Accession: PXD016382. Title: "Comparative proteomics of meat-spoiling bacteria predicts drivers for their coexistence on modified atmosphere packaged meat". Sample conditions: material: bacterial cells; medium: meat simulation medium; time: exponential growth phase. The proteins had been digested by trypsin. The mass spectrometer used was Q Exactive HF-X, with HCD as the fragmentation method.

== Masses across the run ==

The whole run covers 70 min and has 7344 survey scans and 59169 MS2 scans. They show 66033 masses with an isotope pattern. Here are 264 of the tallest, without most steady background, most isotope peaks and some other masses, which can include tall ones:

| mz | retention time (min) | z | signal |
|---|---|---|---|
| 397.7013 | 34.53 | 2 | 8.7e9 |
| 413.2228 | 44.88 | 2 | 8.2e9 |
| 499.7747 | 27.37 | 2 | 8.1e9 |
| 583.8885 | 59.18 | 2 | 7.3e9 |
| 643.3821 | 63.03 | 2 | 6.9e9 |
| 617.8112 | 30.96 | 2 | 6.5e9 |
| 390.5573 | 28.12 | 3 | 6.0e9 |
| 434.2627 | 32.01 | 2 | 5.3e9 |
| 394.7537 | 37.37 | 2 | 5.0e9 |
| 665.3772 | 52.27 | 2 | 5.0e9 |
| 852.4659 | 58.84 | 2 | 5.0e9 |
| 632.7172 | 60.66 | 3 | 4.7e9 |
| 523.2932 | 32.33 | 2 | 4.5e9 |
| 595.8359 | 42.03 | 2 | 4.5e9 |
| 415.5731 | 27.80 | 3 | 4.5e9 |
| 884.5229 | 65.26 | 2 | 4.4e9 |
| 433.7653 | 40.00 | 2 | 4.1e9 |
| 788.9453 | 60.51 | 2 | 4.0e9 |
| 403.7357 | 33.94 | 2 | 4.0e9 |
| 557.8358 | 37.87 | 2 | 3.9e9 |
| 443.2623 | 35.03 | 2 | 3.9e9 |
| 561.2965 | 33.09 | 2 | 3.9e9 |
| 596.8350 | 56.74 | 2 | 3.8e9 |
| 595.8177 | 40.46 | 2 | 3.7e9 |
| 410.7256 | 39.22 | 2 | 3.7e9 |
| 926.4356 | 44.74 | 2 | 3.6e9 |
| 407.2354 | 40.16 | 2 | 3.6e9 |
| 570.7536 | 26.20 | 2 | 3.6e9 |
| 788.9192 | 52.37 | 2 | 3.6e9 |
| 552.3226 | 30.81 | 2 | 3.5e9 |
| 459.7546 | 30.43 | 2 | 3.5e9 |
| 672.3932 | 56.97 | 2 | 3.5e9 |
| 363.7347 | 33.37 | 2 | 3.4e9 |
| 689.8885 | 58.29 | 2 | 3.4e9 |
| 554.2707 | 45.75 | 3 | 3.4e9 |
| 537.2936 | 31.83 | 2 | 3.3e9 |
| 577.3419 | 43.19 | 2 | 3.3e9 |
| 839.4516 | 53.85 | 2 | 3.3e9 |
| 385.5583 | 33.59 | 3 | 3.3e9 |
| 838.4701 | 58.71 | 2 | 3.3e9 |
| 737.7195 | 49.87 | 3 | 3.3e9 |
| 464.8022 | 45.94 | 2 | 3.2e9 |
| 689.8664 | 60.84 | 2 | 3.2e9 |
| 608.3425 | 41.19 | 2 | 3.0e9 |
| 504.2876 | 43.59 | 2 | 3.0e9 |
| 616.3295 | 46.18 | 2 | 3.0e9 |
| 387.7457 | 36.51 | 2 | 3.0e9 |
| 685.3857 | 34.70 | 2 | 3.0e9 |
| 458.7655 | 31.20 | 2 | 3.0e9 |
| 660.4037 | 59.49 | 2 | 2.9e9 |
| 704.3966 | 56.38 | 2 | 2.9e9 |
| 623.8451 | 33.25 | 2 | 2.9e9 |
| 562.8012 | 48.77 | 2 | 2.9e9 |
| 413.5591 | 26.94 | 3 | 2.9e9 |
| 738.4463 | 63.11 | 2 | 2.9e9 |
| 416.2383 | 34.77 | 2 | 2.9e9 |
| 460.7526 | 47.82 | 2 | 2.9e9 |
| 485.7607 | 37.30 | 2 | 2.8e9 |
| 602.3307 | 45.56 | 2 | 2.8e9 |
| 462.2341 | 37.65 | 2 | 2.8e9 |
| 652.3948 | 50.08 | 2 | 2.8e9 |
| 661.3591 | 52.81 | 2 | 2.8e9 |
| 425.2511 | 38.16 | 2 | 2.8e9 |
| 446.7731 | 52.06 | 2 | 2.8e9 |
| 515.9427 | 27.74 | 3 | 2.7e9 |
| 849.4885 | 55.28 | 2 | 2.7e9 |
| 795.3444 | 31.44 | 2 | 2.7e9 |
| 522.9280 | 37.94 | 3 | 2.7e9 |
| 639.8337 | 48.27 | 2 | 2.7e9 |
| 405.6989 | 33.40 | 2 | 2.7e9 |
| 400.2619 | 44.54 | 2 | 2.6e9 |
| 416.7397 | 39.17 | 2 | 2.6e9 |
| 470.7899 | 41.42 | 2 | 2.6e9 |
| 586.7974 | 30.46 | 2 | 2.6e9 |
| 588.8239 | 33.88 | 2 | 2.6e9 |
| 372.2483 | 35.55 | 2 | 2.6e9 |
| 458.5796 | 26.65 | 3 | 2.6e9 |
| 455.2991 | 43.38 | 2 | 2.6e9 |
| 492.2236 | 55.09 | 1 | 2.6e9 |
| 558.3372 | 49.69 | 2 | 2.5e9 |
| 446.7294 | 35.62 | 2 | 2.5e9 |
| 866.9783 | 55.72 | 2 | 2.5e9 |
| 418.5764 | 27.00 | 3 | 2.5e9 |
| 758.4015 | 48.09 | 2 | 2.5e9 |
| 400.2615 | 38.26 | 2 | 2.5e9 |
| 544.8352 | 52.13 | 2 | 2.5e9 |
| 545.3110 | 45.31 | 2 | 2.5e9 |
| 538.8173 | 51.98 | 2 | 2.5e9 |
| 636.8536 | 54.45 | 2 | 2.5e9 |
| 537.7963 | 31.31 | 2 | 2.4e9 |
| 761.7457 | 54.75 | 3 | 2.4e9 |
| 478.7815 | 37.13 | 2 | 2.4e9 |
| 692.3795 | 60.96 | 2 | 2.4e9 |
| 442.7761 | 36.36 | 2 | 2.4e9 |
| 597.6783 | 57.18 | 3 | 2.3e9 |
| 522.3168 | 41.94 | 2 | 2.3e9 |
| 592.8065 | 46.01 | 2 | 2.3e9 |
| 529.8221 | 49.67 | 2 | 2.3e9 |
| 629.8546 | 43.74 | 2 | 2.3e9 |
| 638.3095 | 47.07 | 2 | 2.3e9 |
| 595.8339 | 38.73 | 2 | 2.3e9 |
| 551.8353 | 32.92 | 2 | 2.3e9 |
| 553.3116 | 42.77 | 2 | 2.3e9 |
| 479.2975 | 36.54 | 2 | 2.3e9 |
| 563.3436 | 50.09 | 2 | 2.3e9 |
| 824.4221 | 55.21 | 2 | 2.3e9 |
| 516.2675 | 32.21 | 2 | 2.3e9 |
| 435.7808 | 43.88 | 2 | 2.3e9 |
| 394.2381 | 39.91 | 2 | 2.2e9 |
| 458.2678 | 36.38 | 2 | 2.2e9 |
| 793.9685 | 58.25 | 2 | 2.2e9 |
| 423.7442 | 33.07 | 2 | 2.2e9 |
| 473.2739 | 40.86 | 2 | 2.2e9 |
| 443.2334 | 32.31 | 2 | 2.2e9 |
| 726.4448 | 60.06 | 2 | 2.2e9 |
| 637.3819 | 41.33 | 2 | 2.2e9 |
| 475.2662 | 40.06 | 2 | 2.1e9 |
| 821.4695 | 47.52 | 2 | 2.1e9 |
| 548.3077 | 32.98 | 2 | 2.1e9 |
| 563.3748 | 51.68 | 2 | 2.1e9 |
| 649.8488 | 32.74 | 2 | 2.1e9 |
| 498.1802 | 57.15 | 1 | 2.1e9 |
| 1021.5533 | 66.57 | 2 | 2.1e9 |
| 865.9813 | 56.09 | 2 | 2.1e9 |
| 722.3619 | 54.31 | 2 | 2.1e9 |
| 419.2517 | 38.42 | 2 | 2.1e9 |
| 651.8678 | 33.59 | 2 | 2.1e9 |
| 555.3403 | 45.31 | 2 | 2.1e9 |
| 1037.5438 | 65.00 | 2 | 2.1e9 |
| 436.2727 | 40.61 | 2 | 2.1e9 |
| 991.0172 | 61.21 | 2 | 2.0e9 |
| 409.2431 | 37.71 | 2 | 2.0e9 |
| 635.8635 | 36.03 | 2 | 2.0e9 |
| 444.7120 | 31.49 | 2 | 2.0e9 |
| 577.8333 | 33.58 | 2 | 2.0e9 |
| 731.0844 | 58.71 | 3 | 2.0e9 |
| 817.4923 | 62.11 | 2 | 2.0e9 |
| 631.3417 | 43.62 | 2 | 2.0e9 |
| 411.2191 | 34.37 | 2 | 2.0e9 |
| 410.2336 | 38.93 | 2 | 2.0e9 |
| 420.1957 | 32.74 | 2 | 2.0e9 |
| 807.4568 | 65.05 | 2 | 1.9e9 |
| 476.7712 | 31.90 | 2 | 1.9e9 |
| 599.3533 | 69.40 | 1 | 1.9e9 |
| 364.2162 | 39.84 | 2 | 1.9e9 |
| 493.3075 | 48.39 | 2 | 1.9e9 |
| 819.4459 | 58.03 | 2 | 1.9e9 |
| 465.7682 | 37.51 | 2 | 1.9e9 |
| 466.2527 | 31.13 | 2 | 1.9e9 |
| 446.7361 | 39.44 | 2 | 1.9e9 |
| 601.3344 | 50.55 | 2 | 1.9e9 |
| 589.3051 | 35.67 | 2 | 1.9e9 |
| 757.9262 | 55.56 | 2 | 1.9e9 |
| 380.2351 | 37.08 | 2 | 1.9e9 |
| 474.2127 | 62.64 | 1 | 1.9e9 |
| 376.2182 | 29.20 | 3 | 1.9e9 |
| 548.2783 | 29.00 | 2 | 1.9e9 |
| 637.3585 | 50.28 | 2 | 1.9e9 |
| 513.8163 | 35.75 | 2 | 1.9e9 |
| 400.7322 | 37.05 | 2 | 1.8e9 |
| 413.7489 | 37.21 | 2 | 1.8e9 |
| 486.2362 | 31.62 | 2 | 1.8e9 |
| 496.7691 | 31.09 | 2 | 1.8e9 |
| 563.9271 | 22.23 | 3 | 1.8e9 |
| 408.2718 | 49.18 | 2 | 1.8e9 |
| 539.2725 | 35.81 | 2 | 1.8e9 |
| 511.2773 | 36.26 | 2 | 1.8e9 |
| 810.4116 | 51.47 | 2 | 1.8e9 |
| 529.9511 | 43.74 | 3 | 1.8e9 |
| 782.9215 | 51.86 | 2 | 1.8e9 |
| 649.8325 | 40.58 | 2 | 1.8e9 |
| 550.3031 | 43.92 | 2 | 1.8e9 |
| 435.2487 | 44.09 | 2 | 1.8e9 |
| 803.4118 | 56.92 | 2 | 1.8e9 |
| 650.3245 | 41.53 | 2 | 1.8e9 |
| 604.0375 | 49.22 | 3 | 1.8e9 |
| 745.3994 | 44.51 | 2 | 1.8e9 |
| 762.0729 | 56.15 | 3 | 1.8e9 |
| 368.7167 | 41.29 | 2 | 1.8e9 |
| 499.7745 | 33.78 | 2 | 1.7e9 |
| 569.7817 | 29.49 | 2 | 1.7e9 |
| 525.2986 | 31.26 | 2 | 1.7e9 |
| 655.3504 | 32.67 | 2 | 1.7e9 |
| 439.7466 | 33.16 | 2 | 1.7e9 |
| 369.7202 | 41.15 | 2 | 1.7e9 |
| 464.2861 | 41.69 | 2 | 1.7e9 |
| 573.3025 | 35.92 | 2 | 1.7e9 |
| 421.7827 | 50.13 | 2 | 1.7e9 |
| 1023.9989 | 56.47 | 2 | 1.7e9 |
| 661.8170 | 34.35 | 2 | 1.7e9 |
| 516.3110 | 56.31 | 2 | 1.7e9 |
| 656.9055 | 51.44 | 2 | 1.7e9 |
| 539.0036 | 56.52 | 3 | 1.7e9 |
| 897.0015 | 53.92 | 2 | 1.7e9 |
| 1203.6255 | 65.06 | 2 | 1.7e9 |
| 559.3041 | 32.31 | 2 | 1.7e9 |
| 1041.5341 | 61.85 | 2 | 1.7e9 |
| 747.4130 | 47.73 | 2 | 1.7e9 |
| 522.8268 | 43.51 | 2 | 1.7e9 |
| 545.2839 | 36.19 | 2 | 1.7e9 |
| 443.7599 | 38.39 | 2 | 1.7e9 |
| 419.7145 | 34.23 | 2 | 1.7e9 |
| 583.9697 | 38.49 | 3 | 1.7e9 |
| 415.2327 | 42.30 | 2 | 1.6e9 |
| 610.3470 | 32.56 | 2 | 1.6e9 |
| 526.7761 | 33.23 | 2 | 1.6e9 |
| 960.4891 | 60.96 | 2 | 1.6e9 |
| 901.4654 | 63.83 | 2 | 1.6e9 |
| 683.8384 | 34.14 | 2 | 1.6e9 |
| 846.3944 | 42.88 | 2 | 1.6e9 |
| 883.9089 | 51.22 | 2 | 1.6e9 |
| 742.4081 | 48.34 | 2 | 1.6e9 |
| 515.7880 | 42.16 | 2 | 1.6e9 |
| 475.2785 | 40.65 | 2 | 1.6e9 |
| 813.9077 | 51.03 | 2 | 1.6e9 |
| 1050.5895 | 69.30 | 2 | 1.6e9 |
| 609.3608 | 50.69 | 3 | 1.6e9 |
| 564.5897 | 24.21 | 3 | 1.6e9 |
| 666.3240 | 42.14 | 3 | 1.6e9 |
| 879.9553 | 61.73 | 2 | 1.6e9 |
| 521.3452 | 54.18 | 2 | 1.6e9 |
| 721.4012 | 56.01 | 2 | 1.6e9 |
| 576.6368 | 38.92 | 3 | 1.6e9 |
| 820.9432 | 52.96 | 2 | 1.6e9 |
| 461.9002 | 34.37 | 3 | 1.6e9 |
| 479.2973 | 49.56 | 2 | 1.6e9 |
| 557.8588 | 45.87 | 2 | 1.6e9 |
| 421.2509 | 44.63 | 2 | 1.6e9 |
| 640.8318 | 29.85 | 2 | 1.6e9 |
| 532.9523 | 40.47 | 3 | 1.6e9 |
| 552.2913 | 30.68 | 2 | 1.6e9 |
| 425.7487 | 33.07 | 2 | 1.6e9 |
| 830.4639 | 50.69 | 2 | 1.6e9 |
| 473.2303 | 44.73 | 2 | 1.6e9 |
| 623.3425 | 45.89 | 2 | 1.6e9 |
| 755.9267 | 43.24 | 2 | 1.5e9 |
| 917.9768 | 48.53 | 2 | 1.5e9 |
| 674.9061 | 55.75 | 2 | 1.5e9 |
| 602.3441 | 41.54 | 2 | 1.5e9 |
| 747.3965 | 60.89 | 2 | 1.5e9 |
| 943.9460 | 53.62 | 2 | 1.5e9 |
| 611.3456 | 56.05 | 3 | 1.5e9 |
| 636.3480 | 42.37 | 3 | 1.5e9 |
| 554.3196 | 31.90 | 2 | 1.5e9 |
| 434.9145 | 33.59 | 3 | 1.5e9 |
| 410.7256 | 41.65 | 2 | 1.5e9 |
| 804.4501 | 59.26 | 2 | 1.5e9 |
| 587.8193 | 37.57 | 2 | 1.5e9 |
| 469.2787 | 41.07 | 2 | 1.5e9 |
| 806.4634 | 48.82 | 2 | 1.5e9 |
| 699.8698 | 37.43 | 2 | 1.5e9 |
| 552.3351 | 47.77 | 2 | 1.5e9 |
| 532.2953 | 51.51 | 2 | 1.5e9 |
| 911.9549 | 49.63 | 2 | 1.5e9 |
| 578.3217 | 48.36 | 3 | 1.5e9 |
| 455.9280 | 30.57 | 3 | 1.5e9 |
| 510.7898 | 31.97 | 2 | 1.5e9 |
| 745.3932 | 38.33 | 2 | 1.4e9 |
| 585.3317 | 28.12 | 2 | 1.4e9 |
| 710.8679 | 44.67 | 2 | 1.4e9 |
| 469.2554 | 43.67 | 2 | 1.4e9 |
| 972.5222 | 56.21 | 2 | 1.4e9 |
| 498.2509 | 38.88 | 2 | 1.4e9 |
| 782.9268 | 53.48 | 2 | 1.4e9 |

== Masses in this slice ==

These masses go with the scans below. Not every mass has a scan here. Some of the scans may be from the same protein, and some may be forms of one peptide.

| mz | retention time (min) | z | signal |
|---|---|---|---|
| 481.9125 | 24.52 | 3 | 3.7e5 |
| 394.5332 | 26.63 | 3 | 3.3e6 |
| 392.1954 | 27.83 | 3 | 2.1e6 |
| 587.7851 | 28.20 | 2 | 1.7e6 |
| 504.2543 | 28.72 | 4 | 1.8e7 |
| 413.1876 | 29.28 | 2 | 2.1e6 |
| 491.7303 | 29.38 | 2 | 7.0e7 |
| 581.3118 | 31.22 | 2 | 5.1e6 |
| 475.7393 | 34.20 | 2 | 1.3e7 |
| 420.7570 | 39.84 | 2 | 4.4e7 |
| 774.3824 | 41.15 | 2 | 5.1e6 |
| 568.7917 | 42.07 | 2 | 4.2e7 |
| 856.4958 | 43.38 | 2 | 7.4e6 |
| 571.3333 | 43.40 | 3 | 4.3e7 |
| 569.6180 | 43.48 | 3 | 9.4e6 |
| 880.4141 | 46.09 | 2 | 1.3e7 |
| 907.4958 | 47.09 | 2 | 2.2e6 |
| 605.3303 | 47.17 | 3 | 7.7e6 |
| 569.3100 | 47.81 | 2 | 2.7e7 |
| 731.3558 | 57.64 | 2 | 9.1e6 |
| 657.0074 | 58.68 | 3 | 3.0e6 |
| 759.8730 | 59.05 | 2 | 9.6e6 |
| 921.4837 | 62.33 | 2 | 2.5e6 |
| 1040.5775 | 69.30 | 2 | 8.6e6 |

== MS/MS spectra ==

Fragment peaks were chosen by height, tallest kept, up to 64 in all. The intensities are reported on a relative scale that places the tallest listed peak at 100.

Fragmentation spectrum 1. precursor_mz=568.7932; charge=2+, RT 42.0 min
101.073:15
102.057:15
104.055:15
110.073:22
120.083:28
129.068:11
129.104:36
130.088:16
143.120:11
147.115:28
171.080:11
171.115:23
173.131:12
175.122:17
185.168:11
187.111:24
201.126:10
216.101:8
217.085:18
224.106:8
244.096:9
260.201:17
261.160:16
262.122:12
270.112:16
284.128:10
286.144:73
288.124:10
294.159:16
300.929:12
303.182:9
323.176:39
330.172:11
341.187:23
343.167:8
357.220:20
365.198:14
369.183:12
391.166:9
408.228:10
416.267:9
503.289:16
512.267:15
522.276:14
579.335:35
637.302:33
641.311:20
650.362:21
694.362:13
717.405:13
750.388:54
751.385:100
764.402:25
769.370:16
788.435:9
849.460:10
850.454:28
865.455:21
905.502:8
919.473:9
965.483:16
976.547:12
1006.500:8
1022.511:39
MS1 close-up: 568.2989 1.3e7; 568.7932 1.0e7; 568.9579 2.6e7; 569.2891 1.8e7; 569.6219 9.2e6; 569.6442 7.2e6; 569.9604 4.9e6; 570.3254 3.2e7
Rank 1: EGTVLDNFNK
Match confidence: 99%
Source protein: Uncharacterized protein (CNY62_09895, A0A1D2KBA2)
Interpreted peaks: 750.388 -> y6 | 129.104 -> y1-H2O | 637.302 -> y5 | 120.083 -> imm(F) | 147.115 -> y1 | 261.160 -> y2 | 130.088 -> y1-NH3 | 270.112 -> b3-H2O | 102.057 -> a1 | 522.276 -> y4 | 369.183 -> b4-H2O | 849.460 -> y7 | 288.124 -> b3 | 408.228 -> y3 | 343.167 -> int LDN
Another precursor seems to contribute: LGDVGDYIQR [z=2] - 171.115 -> b2 | 175.122 -> y1 | 286.144 -> b3 | 303.182 -> y2 | 416.267 -> y3 | 579.335 -> y4 | 694.362 -> y5 | 751.385 -> y6 | 850.454 -> y7 | 965.483 -> y8 | 1022.511 -> y9

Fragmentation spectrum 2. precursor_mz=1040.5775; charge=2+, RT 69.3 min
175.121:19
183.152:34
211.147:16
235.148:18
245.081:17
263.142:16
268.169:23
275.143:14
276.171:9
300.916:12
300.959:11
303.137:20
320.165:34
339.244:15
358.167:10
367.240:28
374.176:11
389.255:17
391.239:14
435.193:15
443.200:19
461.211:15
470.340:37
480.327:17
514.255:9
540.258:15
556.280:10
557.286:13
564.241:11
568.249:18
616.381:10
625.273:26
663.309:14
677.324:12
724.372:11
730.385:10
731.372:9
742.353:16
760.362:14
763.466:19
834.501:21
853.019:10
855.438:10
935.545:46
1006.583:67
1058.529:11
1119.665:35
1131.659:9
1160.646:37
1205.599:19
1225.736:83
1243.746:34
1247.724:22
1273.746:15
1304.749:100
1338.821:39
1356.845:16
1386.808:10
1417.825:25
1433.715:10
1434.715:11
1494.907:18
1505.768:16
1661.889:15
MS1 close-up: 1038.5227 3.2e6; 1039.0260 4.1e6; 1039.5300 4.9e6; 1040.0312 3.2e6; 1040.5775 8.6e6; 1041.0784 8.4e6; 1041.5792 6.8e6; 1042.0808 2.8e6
Rank 1: VYGVDEIGQLATAFNILTR
Match confidence: 99%
Source protein: histidine kinase (walK, A0A1D2K437)
Interpreted peaks: 1304.749 -> y12 | 1006.583 -> y9 | 935.545 -> y8 | 1119.665 -> y10 | 320.165 -> b3 | 1417.825 -> y13 | 1247.724 -> y11 | 834.501 -> y7 | 763.466 -> y6 | 175.121 -> y1 | 235.148 -> a2 | 389.255 -> y3 | 263.142 -> b2 | 435.193 -> int YGVD | 1661.889 -> y15 | 663.309 -> b6 | 358.167 -> int DEI | 616.381 -> y5 | 276.171 -> y2

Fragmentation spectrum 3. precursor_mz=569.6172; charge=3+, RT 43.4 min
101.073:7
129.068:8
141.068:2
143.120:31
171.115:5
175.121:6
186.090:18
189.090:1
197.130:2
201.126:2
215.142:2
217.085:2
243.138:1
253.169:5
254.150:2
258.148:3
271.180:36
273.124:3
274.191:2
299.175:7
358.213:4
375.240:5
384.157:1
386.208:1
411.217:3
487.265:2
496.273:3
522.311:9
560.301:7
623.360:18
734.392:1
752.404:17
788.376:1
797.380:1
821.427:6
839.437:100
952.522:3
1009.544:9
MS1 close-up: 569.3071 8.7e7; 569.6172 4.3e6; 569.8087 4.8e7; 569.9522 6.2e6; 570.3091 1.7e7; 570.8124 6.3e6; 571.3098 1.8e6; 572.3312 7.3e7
Rank 1: IESDHTYETLLEEK
Match confidence: 60%
Source protein: histidine kinase (walK, A0A1D2K437), if the peptide is right
Interpreted peaks: 258.148 -> y2-H2O | 215.142 -> a2 | 797.380 -> y13 2+ | 788.376 -> y13-H2O 2+ | 243.138 -> b2

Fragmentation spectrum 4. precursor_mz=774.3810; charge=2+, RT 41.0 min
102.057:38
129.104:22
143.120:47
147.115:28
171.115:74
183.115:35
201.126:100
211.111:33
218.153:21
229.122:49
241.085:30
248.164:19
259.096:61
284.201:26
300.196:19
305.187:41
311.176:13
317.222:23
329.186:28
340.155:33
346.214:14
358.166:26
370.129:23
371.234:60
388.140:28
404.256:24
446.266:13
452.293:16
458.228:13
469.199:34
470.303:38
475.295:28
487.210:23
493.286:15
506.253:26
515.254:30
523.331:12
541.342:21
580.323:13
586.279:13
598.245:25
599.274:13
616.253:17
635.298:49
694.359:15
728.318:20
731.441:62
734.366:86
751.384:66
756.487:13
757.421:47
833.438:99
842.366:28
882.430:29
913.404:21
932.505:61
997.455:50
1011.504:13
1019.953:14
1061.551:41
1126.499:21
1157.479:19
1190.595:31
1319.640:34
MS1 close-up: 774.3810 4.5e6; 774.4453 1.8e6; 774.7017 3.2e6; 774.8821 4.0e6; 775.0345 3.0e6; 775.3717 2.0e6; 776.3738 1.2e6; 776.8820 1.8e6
Rank 1: EVEEEVVVEEETK
Match confidence: 99%
Source protein: Large-conductance mechanosensitive channel (mscL, A0A1D2LUI0)
Interpreted peaks: 201.126 -> a2 | 833.438 -> y7 | 734.366 -> y6 | 259.096 -> int EE | 932.505 -> y8 | 635.298 -> y5 | 229.122 -> b2 | 1061.551 -> y9 | 102.057 -> a1 | 469.199 -> b4-H2O | 1319.640 -> y11 | 211.111 -> b2-H2O | 340.155 -> b3-H2O | 1190.595 -> y10 | 241.085 -> int EE-H2O | 388.140 -> int EEE | 147.115 -> y1 | 506.253 -> y4 | 358.166 -> b3 | 598.245 -> b5-H2O | 487.210 -> b4 | 370.129 -> int EEE-H2O | 129.104 -> y1-H2O | 248.164 -> y2 | 616.253 -> b5

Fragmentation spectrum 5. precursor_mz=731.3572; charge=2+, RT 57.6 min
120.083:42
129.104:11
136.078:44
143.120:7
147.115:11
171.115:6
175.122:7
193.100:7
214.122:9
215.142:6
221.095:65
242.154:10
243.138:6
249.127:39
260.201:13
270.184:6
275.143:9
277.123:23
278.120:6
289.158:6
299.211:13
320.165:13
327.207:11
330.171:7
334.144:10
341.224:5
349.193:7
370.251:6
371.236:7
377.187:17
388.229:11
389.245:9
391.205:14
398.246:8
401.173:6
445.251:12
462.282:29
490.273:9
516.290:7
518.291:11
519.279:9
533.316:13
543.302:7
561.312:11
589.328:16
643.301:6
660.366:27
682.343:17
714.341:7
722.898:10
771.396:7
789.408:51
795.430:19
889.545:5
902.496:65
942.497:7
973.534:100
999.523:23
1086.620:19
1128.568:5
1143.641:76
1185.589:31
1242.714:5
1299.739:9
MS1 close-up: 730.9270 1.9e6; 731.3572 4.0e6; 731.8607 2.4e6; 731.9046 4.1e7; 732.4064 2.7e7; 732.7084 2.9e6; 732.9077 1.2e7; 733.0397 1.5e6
Rank 1: FEGEGFLYNMVR
Match confidence: 99%
Source protein: tRNA pseudouridine synthase A (truA, A0A1D2L4Q8)
Interpreted peaks: 136.078 -> imm(Y) | 120.083 -> imm(F) | 249.127 -> a2 | 1185.589 -> y10 | 277.123 -> b2 | 999.523 -> y8 | 795.430 -> y6 | 682.343 -> y5 | 391.205 -> int LYN | 334.144 -> b3 | 519.279 -> y4 | 942.497 -> y7 | 175.122 -> y1 | 1128.568 -> y9
Another precursor seems to contribute: YGVGLAIEAAEELK [z=2] - 147.115 -> y1 | 221.095 -> b2 | 260.201 -> y2 | 320.165 -> b3 | 377.187 -> b4 | 389.245 -> y3 | 490.273 -> b5 | 518.291 -> y4 | 561.312 -> b6 | 589.328 -> y5 | 660.366 -> y6 | 789.408 -> y7 | 902.496 -> y8 | 973.534 -> y9 | 1086.620 -> y10 | 1143.641 -> y11 | 1242.714 -> y12 | 1299.739 -> y13

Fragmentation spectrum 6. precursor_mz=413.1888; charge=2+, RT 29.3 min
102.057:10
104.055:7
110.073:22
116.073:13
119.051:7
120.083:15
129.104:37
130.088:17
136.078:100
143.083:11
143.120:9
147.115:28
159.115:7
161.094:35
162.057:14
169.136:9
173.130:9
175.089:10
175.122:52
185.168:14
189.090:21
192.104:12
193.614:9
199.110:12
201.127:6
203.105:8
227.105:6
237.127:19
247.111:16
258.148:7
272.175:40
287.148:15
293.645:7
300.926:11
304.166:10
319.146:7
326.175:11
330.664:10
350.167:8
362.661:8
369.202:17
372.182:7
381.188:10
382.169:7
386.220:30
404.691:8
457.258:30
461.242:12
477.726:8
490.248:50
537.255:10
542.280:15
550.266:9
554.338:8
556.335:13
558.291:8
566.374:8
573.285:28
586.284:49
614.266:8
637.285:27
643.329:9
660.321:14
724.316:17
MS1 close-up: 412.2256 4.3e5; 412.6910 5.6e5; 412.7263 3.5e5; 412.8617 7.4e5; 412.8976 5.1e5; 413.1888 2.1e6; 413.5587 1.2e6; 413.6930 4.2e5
Rank 1: no peptide assigned

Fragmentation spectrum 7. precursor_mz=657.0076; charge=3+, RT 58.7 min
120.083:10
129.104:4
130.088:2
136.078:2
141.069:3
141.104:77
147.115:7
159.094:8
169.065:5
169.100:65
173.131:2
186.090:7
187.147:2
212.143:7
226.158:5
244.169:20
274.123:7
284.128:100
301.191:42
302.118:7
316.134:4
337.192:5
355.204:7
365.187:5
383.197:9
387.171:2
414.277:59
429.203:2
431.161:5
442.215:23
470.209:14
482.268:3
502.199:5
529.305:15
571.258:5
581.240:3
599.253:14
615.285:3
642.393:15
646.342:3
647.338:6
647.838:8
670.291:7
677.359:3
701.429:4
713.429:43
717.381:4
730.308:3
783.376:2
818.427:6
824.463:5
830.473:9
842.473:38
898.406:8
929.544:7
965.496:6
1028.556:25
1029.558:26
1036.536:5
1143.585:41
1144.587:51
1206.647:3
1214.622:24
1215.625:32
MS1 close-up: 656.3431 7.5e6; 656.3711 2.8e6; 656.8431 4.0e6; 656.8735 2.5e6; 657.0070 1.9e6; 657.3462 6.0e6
Rank 1: ANTDTLFGLAFTAYQAHK
Match confidence: 90%
Source protein: Uncharacterized protein (CNY62_09895, A0A1D2KBA2)
Interpreted peaks: 120.083 -> imm(F) | 186.090 -> b2 | 147.115 -> y1 | 818.427 -> y7 | 965.496 -> y8 | 1036.536 -> y9 | 169.065 -> b2-NH3 | 129.104 -> y1-H2O | 717.381 -> y6 | 646.342 -> y5 | 1206.647 -> y11 | 677.359 -> y12 2+ | 130.088 -> y1-NH3 | 136.078 -> imm(Y)

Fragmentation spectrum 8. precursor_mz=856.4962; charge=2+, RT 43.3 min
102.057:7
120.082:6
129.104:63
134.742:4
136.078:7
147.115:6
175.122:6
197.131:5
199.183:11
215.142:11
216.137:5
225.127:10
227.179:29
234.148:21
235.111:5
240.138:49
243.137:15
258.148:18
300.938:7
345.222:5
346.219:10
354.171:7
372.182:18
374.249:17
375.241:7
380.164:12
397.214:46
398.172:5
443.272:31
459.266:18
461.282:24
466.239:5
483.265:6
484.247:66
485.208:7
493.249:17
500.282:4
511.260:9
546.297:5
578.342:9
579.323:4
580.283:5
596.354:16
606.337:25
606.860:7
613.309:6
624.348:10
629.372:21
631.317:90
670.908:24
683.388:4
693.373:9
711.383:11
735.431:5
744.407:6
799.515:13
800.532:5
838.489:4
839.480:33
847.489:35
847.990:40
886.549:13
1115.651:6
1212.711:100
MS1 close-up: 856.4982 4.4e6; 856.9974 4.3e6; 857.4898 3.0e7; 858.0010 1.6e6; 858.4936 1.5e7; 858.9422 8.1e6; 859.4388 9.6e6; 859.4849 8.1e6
Rank 1: ELEKPTQSPTLILSR
Match confidence: 99%
Source protein: Bacteriocin immunity protein (CNY62_01410, A0A291BVE8)
Interpreted peaks: 1212.711 -> y11 | 847.990 -> precursor-NH3 2+ | 847.489 -> precursor-H2O 2+ | 670.908 -> y12 2+ | 372.182 -> b3 | 243.137 -> b2 | 886.549 -> y8 | 799.515 -> y7 | 215.142 -> a2 | 225.127 -> b2-H2O | 511.260 -> int PTQSP | 606.860 -> y11 2+ | 375.241 -> y3 | 102.057 -> a1 | 354.171 -> b3-H2O | 175.122 -> y1 | 1115.651 -> y10 | 735.431 -> y13 2+ | 579.323 -> b5-H2O | 500.282 -> b4

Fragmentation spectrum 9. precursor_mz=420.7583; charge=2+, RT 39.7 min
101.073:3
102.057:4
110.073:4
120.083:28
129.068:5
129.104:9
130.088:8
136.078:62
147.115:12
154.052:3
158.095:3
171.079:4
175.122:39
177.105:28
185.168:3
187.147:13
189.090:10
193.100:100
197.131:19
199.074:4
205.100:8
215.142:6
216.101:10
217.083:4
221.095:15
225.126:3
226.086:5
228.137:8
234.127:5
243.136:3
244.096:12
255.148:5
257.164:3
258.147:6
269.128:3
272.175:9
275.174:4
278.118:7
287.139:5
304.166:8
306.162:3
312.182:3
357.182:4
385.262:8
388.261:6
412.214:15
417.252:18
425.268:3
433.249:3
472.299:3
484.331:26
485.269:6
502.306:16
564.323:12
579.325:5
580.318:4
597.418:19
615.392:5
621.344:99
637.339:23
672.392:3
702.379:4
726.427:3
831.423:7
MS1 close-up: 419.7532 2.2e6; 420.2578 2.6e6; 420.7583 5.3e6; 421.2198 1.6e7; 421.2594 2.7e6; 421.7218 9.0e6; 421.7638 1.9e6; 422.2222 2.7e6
Rank 1: NEIVLPR
Match confidence: 99%
Source protein: Bacteriocin immunity protein (CNY62_01410, A0A291BVE8)
Interpreted peaks: 175.122 -> y1 | 484.331 -> y4 | 597.418 -> y5 | 244.096 -> b2 | 216.101 -> a2 | 272.175 -> y2 | 385.262 -> y3 | 255.148 -> y2-NH3 | 226.086 -> b2-H2O | 102.057 -> imm(E) | 357.182 -> b3 | 158.095 -> y1-NH3

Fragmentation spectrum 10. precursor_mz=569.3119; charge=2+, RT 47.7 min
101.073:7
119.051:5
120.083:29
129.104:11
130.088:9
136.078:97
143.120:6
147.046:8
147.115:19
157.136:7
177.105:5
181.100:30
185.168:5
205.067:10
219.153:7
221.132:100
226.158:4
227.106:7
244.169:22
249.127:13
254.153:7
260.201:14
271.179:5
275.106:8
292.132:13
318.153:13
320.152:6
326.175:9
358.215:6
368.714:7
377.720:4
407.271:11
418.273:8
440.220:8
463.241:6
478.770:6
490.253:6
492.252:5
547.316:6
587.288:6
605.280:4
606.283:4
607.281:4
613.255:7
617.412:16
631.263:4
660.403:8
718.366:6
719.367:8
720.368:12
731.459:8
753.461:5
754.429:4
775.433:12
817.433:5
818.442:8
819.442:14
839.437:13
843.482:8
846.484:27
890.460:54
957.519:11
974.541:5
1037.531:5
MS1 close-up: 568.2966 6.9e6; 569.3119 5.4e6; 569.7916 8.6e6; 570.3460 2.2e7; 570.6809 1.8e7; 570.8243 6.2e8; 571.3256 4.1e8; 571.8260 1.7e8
Rank 1: YQDNPLFLK
Match confidence: 99%
Source protein: Uncharacterized protein (CNY62_09895, A0A1D2KBA2)
Interpreted peaks: 136.078 -> imm(Y) | 120.083 -> imm(F) | 846.484 -> y7 | 147.115 -> y1 | 617.412 -> y5 | 260.201 -> y2 | 292.132 -> b2 | 957.519 -> y8-NH3 | 407.271 -> y3 | 129.104 -> y1-H2O | 130.088 -> y1-NH3 | 731.459 -> y6 | 440.220 -> int DNPL | 275.106 -> b2-NH3 | 101.073 -> imm(Q) | 478.770 -> y8-H2O 2+ | 358.215 -> int PLF | 974.541 -> y8
Another precursor seems to contribute: TFDDLESAIK [z=2] - 249.127 -> b2 | 418.273 -> y4 | 547.316 -> y5 | 660.403 -> y6 | 775.433 -> y7 | 890.460 -> y8 | 1037.531 -> y9

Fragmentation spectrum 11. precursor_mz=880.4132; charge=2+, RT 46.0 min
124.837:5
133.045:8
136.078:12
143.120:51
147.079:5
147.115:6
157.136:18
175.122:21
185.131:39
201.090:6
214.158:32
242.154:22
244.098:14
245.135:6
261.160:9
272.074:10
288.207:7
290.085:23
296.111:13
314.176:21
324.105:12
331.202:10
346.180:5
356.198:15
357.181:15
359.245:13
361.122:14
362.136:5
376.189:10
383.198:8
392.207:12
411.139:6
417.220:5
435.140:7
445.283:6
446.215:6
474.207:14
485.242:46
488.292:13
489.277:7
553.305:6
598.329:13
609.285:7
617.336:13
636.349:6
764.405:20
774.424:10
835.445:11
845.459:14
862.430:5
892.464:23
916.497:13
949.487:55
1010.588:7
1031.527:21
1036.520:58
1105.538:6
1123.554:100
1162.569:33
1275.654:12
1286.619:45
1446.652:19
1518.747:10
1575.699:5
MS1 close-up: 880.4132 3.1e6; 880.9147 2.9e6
Rank 1: LAEC[+57.0215]YSSGGAFEEAIR
Match confidence: 99%
Source protein: Uncharacterized protein (CNY62_09895, A0A1D2KBA2)
Interpreted peaks: 1123.554 -> y11 | 1036.520 -> y10 | 949.487 -> y9 | 1286.619 -> y12 | 185.131 -> b2 | 290.085 -> int EC[+57.0215] | 892.464 -> y8 | 175.122 -> y1 | 314.176 -> b3 | 764.405 -> y6 | 1446.652 -> y13 | 157.136 -> a2 | 361.122 -> int AEC[+57.0215] | 474.207 -> b4 | 617.336 -> y5 | 296.111 -> int C[+57.0215]Y-CO | 488.292 -> y4 | 359.245 -> y3 | 136.078 -> imm(Y) | 324.105 -> int C[+57.0215]Y | 835.445 -> y7 | 272.074 -> int EC[+57.0215]-H2O | 133.045 -> imm(C(cam)) | 288.207 -> y2 | 1105.538 -> y11-H2O | 201.090 -> int AE | 411.139 -> int C[+57.0215]YS | 446.215 -> a4 | 1575.699 -> y14

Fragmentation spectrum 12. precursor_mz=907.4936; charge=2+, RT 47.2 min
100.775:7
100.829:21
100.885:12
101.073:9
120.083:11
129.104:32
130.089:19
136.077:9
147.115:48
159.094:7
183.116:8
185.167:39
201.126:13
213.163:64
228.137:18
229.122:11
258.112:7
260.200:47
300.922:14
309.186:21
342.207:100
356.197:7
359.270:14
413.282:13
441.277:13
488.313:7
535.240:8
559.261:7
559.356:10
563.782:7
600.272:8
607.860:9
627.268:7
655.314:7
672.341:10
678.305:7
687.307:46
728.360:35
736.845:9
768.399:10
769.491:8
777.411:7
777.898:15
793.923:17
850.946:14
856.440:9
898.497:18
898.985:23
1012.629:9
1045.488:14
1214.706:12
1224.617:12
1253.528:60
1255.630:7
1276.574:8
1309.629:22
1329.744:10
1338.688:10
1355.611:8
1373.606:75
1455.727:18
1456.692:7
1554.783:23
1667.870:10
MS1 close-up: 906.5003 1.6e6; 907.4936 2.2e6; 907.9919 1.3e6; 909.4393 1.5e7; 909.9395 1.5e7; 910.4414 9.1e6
Rank 1: INQEDAMSRPIAEVLK
Match confidence: 99%
Source protein: histidine kinase (walK, A0A1D2K437)
Interpreted peaks: 342.207 -> int EVL | 147.115 -> y1 | 260.200 -> y2 | 728.360 -> b13 2+ | 129.104 -> y1-H2O | 898.985 -> precursor-NH3 2+ | 1554.783 -> b14 | 1309.629 -> b12-NH3 | 130.089 -> y1-NH3 | 898.497 -> precursor-H2O 2+ | 1455.727 -> b13 | 228.137 -> b2 | 793.923 -> y14 2+ | 777.898 -> b14 2+ | 850.946 -> y15 2+ | 359.270 -> y3 | 1045.488 -> b9 | 1214.706 -> y11 | 1667.870 -> b15 | 1329.744 -> y12 | 559.356 -> y5 | 101.073 -> imm(Q) | 607.860 -> y11 2+ | 1012.629 -> y9 | 769.491 -> y7 | 600.272 -> b5 | 356.197 -> b3 | 1255.630 -> b11 | 488.313 -> y4 | 655.314 -> b12-NH3 2+

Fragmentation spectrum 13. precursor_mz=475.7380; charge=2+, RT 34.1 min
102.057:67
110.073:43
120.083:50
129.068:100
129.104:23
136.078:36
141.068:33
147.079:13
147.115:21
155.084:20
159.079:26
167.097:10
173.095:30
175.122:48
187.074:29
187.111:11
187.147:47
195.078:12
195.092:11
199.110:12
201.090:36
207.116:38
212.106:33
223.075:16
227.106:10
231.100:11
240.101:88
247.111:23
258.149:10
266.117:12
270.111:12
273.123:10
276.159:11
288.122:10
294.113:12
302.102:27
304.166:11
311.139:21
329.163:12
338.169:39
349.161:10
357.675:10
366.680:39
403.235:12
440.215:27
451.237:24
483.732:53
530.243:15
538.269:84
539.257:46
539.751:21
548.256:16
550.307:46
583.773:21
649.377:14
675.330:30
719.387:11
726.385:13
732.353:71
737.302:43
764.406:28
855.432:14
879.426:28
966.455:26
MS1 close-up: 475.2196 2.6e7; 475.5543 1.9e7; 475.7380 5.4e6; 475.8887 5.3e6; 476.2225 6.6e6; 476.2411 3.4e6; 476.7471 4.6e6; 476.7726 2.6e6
Rank 1: AGEIFEER
Match confidence: 95%
Source protein: Fructose-1,6-bisphosphatase class 3 (fbp, A0AAW9K4C8, Carnobacterium maltaromaticum)
Interpreted peaks: 129.068 -> b2 | 240.101 -> b3-H2O | 102.057 -> imm(E) | 120.083 -> imm(F) | 175.122 -> y1 | 879.426 -> y7 | 304.166 -> y2
Another precursor seems to contribute: EQAESFGHSFER [z=3] - 451.237 -> y3 | 538.269 -> y4 | 675.330 -> y5 | 732.353 -> y6 | 966.455 -> y8

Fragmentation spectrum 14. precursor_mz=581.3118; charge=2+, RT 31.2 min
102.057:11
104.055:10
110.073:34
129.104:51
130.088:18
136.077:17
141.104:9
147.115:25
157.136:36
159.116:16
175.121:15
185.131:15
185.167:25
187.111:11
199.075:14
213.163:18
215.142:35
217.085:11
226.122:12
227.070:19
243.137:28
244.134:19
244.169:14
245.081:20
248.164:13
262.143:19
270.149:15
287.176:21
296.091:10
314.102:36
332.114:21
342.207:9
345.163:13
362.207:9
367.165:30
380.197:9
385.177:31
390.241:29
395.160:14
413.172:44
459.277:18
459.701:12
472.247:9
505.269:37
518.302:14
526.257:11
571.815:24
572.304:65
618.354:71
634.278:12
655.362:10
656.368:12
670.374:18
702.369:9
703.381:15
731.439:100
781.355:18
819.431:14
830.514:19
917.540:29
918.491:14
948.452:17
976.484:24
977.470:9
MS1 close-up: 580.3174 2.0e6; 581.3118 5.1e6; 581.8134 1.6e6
Rank 1: EDSVLLDKDK
Match confidence: 99%
Source protein: histidine kinase (walK, A0A1D2K437)
Interpreted peaks: 731.439 -> y6 | 618.354 -> y5 | 572.304 -> precursor-H2O 2+ | 129.104 -> y1-H2O | 413.172 -> b4-H2O | 505.269 -> y4 | 314.102 -> b3-H2O | 390.241 -> y3 | 917.540 -> y8 | 147.115 -> y1 | 185.167 -> int VL-CO | 332.114 -> b3 | 245.081 -> b2 | 262.143 -> y2 | 830.514 -> y7 | 244.134 -> y2-H2O | 227.070 -> b2-H2O | 130.088 -> y1-NH3 | 213.163 -> int VL | 459.277 -> y8 2+ | 159.116 -> int SV-CO | 217.085 -> a2 | 526.257 -> b5-H2O | 187.111 -> int SV | 102.057 -> a1 | 472.247 -> int LDKD | 342.207 -> int LLD

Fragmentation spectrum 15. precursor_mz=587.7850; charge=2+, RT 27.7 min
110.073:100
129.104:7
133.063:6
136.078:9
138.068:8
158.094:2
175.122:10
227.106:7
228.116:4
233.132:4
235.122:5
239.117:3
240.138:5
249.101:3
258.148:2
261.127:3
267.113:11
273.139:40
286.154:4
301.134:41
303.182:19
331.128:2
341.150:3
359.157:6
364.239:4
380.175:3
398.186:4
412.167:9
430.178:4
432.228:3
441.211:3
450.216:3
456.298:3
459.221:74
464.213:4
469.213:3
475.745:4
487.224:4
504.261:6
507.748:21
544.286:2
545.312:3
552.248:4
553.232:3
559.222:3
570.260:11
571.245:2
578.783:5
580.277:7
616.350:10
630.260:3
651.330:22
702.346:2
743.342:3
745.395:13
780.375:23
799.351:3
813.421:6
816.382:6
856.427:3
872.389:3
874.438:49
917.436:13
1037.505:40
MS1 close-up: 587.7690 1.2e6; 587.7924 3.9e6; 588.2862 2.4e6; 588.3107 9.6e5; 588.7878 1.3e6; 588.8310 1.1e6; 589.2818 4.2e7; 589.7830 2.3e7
Rank 1: HYEEALEQR
Match confidence: 99%
Source protein: Uncharacterized protein (CNY62_09895, A0A1D2KBA2)
Interpreted peaks: 110.073 -> imm(H) | 874.438 -> y7 | 301.134 -> b2 | 1037.505 -> y8 | 273.139 -> a2 | 303.182 -> y2 | 745.395 -> y6 | 616.350 -> y5 | 175.122 -> y1 | 412.167 -> b3-H2O | 136.078 -> imm(Y) | 578.783 -> precursor-H2O 2+ | 430.178 -> b3 | 286.154 -> y2-NH3 | 856.427 -> y7-H2O | 630.260 -> b5 | 545.312 -> y4 | 743.342 -> b6 | 559.222 -> b4 | 872.389 -> b7 | 432.228 -> y3 | 158.094 -> y1-NH3

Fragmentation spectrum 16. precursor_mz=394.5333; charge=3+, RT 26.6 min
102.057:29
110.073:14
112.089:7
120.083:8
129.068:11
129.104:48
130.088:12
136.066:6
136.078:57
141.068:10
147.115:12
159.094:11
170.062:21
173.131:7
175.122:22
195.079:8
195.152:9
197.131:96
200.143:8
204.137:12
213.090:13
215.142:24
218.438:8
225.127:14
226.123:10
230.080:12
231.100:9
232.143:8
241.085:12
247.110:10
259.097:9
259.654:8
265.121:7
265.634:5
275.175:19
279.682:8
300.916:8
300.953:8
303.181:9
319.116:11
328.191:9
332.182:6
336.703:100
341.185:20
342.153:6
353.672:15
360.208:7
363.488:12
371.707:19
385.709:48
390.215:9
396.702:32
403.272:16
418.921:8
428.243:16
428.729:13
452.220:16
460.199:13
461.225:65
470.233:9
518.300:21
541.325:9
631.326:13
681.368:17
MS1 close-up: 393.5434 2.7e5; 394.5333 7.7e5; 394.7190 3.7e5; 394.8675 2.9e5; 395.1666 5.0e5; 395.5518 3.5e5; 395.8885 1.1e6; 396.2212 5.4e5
Rank 1: ELEEYDKAGK
Match confidence: 99%
Source protein: Uncharacterized protein (CNY62_09895, A0A1D2KBA2)
Interpreted peaks: 461.225 -> y8-H2O 2+ | 136.078 -> imm(Y) | 129.104 -> y1-H2O | 396.702 -> y7-H2O 2+ | 102.057 -> a1 | 215.142 -> a2 | 518.300 -> y5 | 341.185 -> y6 2+ | 275.175 -> y3 | 681.368 -> y6 | 403.272 -> y4 | 225.127 -> b2-H2O | 147.115 -> y1 | 204.137 -> y2 | 130.088 -> y1-NH3 | 470.233 -> y8 2+ | 259.654 -> y5 2+ | 332.182 -> y6-H2O 2+

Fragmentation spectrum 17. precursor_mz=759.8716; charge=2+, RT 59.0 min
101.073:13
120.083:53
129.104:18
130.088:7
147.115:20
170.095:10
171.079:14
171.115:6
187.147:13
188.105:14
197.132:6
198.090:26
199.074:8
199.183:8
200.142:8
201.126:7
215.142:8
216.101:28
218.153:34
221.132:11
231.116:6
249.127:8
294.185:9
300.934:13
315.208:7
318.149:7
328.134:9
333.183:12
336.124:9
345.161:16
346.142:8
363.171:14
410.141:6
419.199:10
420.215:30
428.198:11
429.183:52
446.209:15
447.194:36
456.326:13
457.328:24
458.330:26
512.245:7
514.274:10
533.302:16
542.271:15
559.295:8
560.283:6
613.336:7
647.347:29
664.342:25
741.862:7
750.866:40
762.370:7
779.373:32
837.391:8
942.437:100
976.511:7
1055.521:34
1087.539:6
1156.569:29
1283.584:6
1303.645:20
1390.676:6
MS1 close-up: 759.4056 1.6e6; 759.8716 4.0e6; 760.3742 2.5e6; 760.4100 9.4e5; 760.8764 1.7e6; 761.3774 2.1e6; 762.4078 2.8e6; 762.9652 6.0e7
Rank 1: QSFTIYDMLSDAK
Match confidence: 99%
Source protein: Uncharacterized protein (BTBSAS_20257, A0A2X0S1Y2)
Interpreted peaks: 942.437 -> y8 | 120.083 -> imm(F) | 750.866 -> precursor-H2O 2+ | 447.194 -> b4-NH3 | 1055.521 -> y9 | 218.153 -> y2 | 779.373 -> y7 | 420.215 -> y4 | 1156.569 -> y10 | 216.101 -> b2 | 198.090 -> b2-H2O | 664.342 -> y6 | 1303.645 -> y11 | 147.115 -> y1 | 129.104 -> y1-H2O | 345.161 -> b3-H2O | 533.302 -> y5 | 446.209 -> b4-H2O | 188.105 -> a2 | 363.171 -> b3 | 187.147 -> int TI-CO | 101.073 -> a1 | 333.183 -> y3 | 221.132 -> int FT-CO | 837.391 -> b7-H2O | 215.142 -> int TI | 200.142 -> y2-H2O | 249.127 -> int FT | 199.074 -> b2-NH3 | 346.142 -> b3-NH3 | 559.295 -> b5-H2O | 201.126 -> y2-NH3 | 130.088 -> y1-NH3 | 231.116 -> int FT-H2O | 197.132 -> int TI-H2O | 410.141 -> int YDM | 1390.676 -> y12 | 1283.584 -> b11-H2O | 560.283 -> b5-NH3

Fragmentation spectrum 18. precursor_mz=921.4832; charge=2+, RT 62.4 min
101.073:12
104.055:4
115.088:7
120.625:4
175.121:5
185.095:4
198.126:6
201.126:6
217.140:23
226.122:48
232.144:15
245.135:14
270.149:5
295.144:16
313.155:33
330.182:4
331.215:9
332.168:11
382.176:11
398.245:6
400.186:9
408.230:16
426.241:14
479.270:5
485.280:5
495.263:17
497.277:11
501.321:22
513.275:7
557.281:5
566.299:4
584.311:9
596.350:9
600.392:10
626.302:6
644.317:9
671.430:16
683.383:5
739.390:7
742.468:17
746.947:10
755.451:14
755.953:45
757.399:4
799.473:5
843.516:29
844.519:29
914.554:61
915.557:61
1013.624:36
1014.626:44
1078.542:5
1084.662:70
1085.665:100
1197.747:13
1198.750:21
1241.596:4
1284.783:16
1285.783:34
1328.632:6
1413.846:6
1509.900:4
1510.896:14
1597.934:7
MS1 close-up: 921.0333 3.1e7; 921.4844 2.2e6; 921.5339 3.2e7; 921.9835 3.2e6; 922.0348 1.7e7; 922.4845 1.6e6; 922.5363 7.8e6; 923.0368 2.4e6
Rank 1: LSSILSYMTDGVIATDR
Match confidence: 90%
Source protein: histidine kinase (walK, A0A1D2K437)
Interpreted peaks: 1328.632 -> y12 | 201.126 -> b2 | 270.149 -> b3-H2O | 175.121 -> y1 | 104.055 -> imm(M) | 1241.596 -> y11

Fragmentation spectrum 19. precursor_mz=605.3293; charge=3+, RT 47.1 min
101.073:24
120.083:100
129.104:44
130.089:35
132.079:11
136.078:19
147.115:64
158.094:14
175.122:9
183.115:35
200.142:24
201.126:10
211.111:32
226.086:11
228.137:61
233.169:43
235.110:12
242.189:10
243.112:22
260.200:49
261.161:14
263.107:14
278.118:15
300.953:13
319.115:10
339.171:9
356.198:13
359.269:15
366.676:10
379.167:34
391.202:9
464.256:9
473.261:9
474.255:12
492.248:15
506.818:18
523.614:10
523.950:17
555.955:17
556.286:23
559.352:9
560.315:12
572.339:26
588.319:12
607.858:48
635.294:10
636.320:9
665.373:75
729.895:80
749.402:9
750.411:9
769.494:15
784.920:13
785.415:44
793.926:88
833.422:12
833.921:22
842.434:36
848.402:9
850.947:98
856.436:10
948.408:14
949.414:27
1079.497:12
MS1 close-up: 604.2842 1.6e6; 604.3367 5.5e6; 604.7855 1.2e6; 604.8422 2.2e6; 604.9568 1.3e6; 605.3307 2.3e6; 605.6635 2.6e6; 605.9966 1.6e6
Same neutral mass as scan 12, at another charge and at about the same time. Shared peaks include that scan's y1, y2, y3, y5, y7, y11 2+, y14 2+ and y15 2+.
Rank 1: INQEDAMSRPIAEVLK
Match confidence: 99%
Source protein: histidine kinase (walK, A0A1D2K437)
Interpreted peaks: 850.947 -> y15 2+ | 793.926 -> y14 2+ | 729.895 -> y13 2+ | 665.373 -> y12 2+ | 147.115 -> y1 | 228.137 -> b2 | 260.200 -> y2 | 607.858 -> y11 2+ | 785.415 -> y14-NH3 2+ | 129.104 -> y1-H2O | 842.434 -> y15-NH3 2+ | 130.089 -> y1-NH3 | 211.111 -> b2-NH3 | 572.339 -> y10 2+ | 200.142 -> a2 | 101.073 -> imm(Q) | 243.112 -> int NQ | 506.818 -> y9 2+ | 359.269 -> y3 | 769.494 -> y7 | 784.920 -> y14-H2O 2+ | 356.198 -> b3 | 242.189 -> y2-H2O | 339.171 -> b3-NH3 | 559.352 -> y5

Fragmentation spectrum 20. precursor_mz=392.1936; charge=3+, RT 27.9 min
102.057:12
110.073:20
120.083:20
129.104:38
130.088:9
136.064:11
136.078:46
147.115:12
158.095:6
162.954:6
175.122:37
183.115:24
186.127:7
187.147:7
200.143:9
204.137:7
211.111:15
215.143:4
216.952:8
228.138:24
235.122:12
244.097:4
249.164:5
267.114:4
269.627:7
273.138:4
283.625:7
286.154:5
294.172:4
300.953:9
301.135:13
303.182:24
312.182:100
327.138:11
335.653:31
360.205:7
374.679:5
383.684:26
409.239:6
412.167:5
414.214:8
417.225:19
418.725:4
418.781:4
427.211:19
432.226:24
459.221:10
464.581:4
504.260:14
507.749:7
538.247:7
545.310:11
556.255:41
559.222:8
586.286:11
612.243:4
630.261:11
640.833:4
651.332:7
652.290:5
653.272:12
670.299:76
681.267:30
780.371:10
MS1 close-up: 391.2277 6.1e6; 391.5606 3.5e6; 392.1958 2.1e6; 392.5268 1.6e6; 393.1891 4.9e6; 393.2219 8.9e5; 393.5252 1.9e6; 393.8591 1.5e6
The same neutral mass as scan 15, at another charge and at about the same time. The peaks in common include that scan's b2, b4, b5, y1, y2, y3 and y4.
Rank 1: HYEEALEQR
Match confidence: 99%
Source protein: Uncharacterized protein (CNY62_09895, A0A1D2KBA2)
Interpreted peaks: 136.078 -> imm(Y) | 175.122 -> y1 | 432.226 -> y3 | 303.182 -> y2 | 110.073 -> imm(H) | 301.135 -> b2 | 102.057 -> imm(E) | 545.310 -> y4 | 630.261 -> b5 | 559.222 -> b4 | 414.214 -> y3-H2O | 158.095 -> y1-NH3 | 412.167 -> b3-H2O | 286.154 -> y2-NH3 | 273.138 -> a2 | 612.243 -> b5-H2O
Another precursor seems to contribute: YPHEFSGGQR [z=3] - 360.205 -> y3 | 417.225 -> y4 | 504.260 -> y5 | 651.332 -> y6 | 780.371 -> y7

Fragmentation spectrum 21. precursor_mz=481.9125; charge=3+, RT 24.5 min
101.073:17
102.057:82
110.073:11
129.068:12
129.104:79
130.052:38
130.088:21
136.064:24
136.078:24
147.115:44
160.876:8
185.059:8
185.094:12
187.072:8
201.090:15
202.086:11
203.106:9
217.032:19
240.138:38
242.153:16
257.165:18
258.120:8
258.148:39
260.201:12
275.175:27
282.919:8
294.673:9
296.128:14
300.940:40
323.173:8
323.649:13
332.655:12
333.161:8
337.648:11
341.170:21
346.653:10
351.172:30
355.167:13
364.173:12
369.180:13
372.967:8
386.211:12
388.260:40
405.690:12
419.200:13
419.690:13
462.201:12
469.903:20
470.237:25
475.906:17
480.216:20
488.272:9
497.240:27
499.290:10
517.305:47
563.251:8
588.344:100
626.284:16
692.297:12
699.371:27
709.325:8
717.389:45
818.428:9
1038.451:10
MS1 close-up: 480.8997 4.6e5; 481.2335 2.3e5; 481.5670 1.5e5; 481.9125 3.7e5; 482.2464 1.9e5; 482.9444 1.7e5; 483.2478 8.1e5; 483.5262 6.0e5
Rank 1: E[-18.0106]KEQETEAEIQK
Match confidence: 55%
Other contenders: EKE[-18.0106]QETEAEIQK (prob. 30%)
The doubt is over which residue is modified.
Source protein: histidine kinase (walK, A0A1D2K437)
Interpreted peaks for the leading candidate: 588.344 -> y5 | 102.057 -> imm(E) | 129.104 -> y1-H2O | 517.305 -> y4 | 717.389 -> y6 | 147.115 -> y1 | 388.260 -> y3 | 258.148 -> y2-NH3 | 240.138 -> b2 | 351.172 -> b3-H2O | 275.175 -> y2 | 497.240 -> b4 | 699.371 -> y6-H2O | 130.088 -> y1-NH3 | 480.216 -> b4-NH3 | 257.165 -> y2-H2O | 475.906 -> precursor-H2O 3+ | 101.073 -> imm(Q) | 242.153 -> int IQ | 626.284 -> b5 | 201.090 -> int EA | 355.167 -> b6-H2O 2+ | 369.180 -> b3 | 419.690 -> b7-H2O 2+ | 386.211 -> int KEQ | 364.173 -> b6 2+ | 185.094 -> b3 2+ | 1038.451 -> b9-H2O | 499.290 -> y4-H2O | 294.673 -> y5 2+ | 818.428 -> y7 | 709.325 -> b6-H2O

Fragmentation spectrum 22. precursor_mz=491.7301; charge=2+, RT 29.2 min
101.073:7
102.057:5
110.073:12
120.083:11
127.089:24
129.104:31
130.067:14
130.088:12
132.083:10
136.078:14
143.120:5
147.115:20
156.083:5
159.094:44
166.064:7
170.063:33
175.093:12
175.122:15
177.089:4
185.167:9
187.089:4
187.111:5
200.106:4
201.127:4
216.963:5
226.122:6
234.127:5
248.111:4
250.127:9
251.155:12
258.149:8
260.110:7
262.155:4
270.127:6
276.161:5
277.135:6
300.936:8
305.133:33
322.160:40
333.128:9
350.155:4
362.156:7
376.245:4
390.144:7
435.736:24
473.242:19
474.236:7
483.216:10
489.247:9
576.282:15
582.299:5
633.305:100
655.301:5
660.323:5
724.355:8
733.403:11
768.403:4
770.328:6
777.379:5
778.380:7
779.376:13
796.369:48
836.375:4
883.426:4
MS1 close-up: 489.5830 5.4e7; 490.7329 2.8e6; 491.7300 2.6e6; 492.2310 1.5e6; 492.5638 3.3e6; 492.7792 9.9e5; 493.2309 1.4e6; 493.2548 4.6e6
Rank 1: WYGSGQER
Match confidence: 99%
Source protein: Bacteriocin immunity protein (CNY62_01410, A0A291BVE8)
Interpreted peaks: 633.305 -> y6 | 796.369 -> y7 | 159.094 -> imm(W) | 322.160 -> a2 | 576.282 -> y5 | 175.122 -> y1 | 136.078 -> imm(Y) | 483.216 -> precursor-NH3 2+ | 489.247 -> y4 | 101.073 -> imm(Q) | 102.057 -> imm(E) | 350.155 -> b2

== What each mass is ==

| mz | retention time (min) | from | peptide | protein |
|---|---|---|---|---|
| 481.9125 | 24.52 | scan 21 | E[-18.0106]KEQETEAEIQK (site uncertain) | walK |
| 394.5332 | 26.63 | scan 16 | ELEEYDKAGK | Uncharacterized protein (A0A1D2KBA2) |
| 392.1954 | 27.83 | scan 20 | HYEEALEQR | Uncharacterized protein (A0A1D2KBA2) |
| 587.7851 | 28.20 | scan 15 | HYEEALEQR | Uncharacterized protein (A0A1D2KBA2) |
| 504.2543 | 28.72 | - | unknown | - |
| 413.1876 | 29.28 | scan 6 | unknown | - |
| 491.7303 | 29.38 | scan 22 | WYGSGQER | Bacteriocin immunity protein (A0A291BVE8) |
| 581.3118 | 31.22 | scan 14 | EDSVLLDKDK | walK |
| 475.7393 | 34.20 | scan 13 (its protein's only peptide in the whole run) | AGEIFEER | fbp (rests on one peptide) |
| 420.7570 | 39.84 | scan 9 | NEIVLPR | Bacteriocin immunity protein (A0A291BVE8) |
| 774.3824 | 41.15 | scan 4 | EVEEEVVVEEETK | mscL |
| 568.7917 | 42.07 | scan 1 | EGTVLDNFNK | Uncharacterized protein (A0A1D2KBA2) |
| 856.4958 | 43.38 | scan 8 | ELEKPTQSPTLILSR | Bacteriocin immunity protein (A0A291BVE8) |
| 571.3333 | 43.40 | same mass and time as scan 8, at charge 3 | ELEKPTQSPTLILSR | Bacteriocin immunity protein (A0A291BVE8) |
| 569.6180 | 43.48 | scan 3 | IESDHTYETLLEEK (uncertain) | walK, if the peptide is right |
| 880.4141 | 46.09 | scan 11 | LAEC[+57.0215]YSSGGAFEEAIR | Uncharacterized protein (A0A1D2KBA2) |
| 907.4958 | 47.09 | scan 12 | INQEDAMSRPIAEVLK | walK |
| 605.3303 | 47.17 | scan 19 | INQEDAMSRPIAEVLK | walK |
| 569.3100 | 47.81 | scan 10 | YQDNPLFLK | Uncharacterized protein (A0A1D2KBA2) |
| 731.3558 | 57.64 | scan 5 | FEGEGFLYNMVR | truA |
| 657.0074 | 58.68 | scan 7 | ANTDTLFGLAFTAYQAHK | Uncharacterized protein (A0A1D2KBA2) |
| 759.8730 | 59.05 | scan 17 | QSFTIYDMLSDAK | Uncharacterized protein (A0A2X0S1Y2) |
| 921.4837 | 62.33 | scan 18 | LSSILSYMTDGVIATDR | walK |
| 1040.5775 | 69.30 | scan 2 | VYGVDEIGQLATAFNILTR | walK |

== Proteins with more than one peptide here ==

- Scans 1, 7, 10, 11, 15, 16 and 20: 6 peptides of Uncharacterized protein (CNY62_09895, A0A1D2KBA2). These scans cover residues 177-219, 263-272, 353-362 and 371-379 of its 422 residues.
- Scans 2, 12, 14, 18, 19 and 21: 5 peptides of histidine kinase (walK, A0A1D2K437). These scans cover residues 77-88, 143-152, 240-258, 274-290 and 307-322 of its 619 residues. Scan 3 may belong here too.
- Scans 8, 9 and 22: 3 peptides of Bacteriocin immunity protein (CNY62_01410, A0A291BVE8). These scans cover residues 13-20, 53-67 and 79-85 of its 104 residues.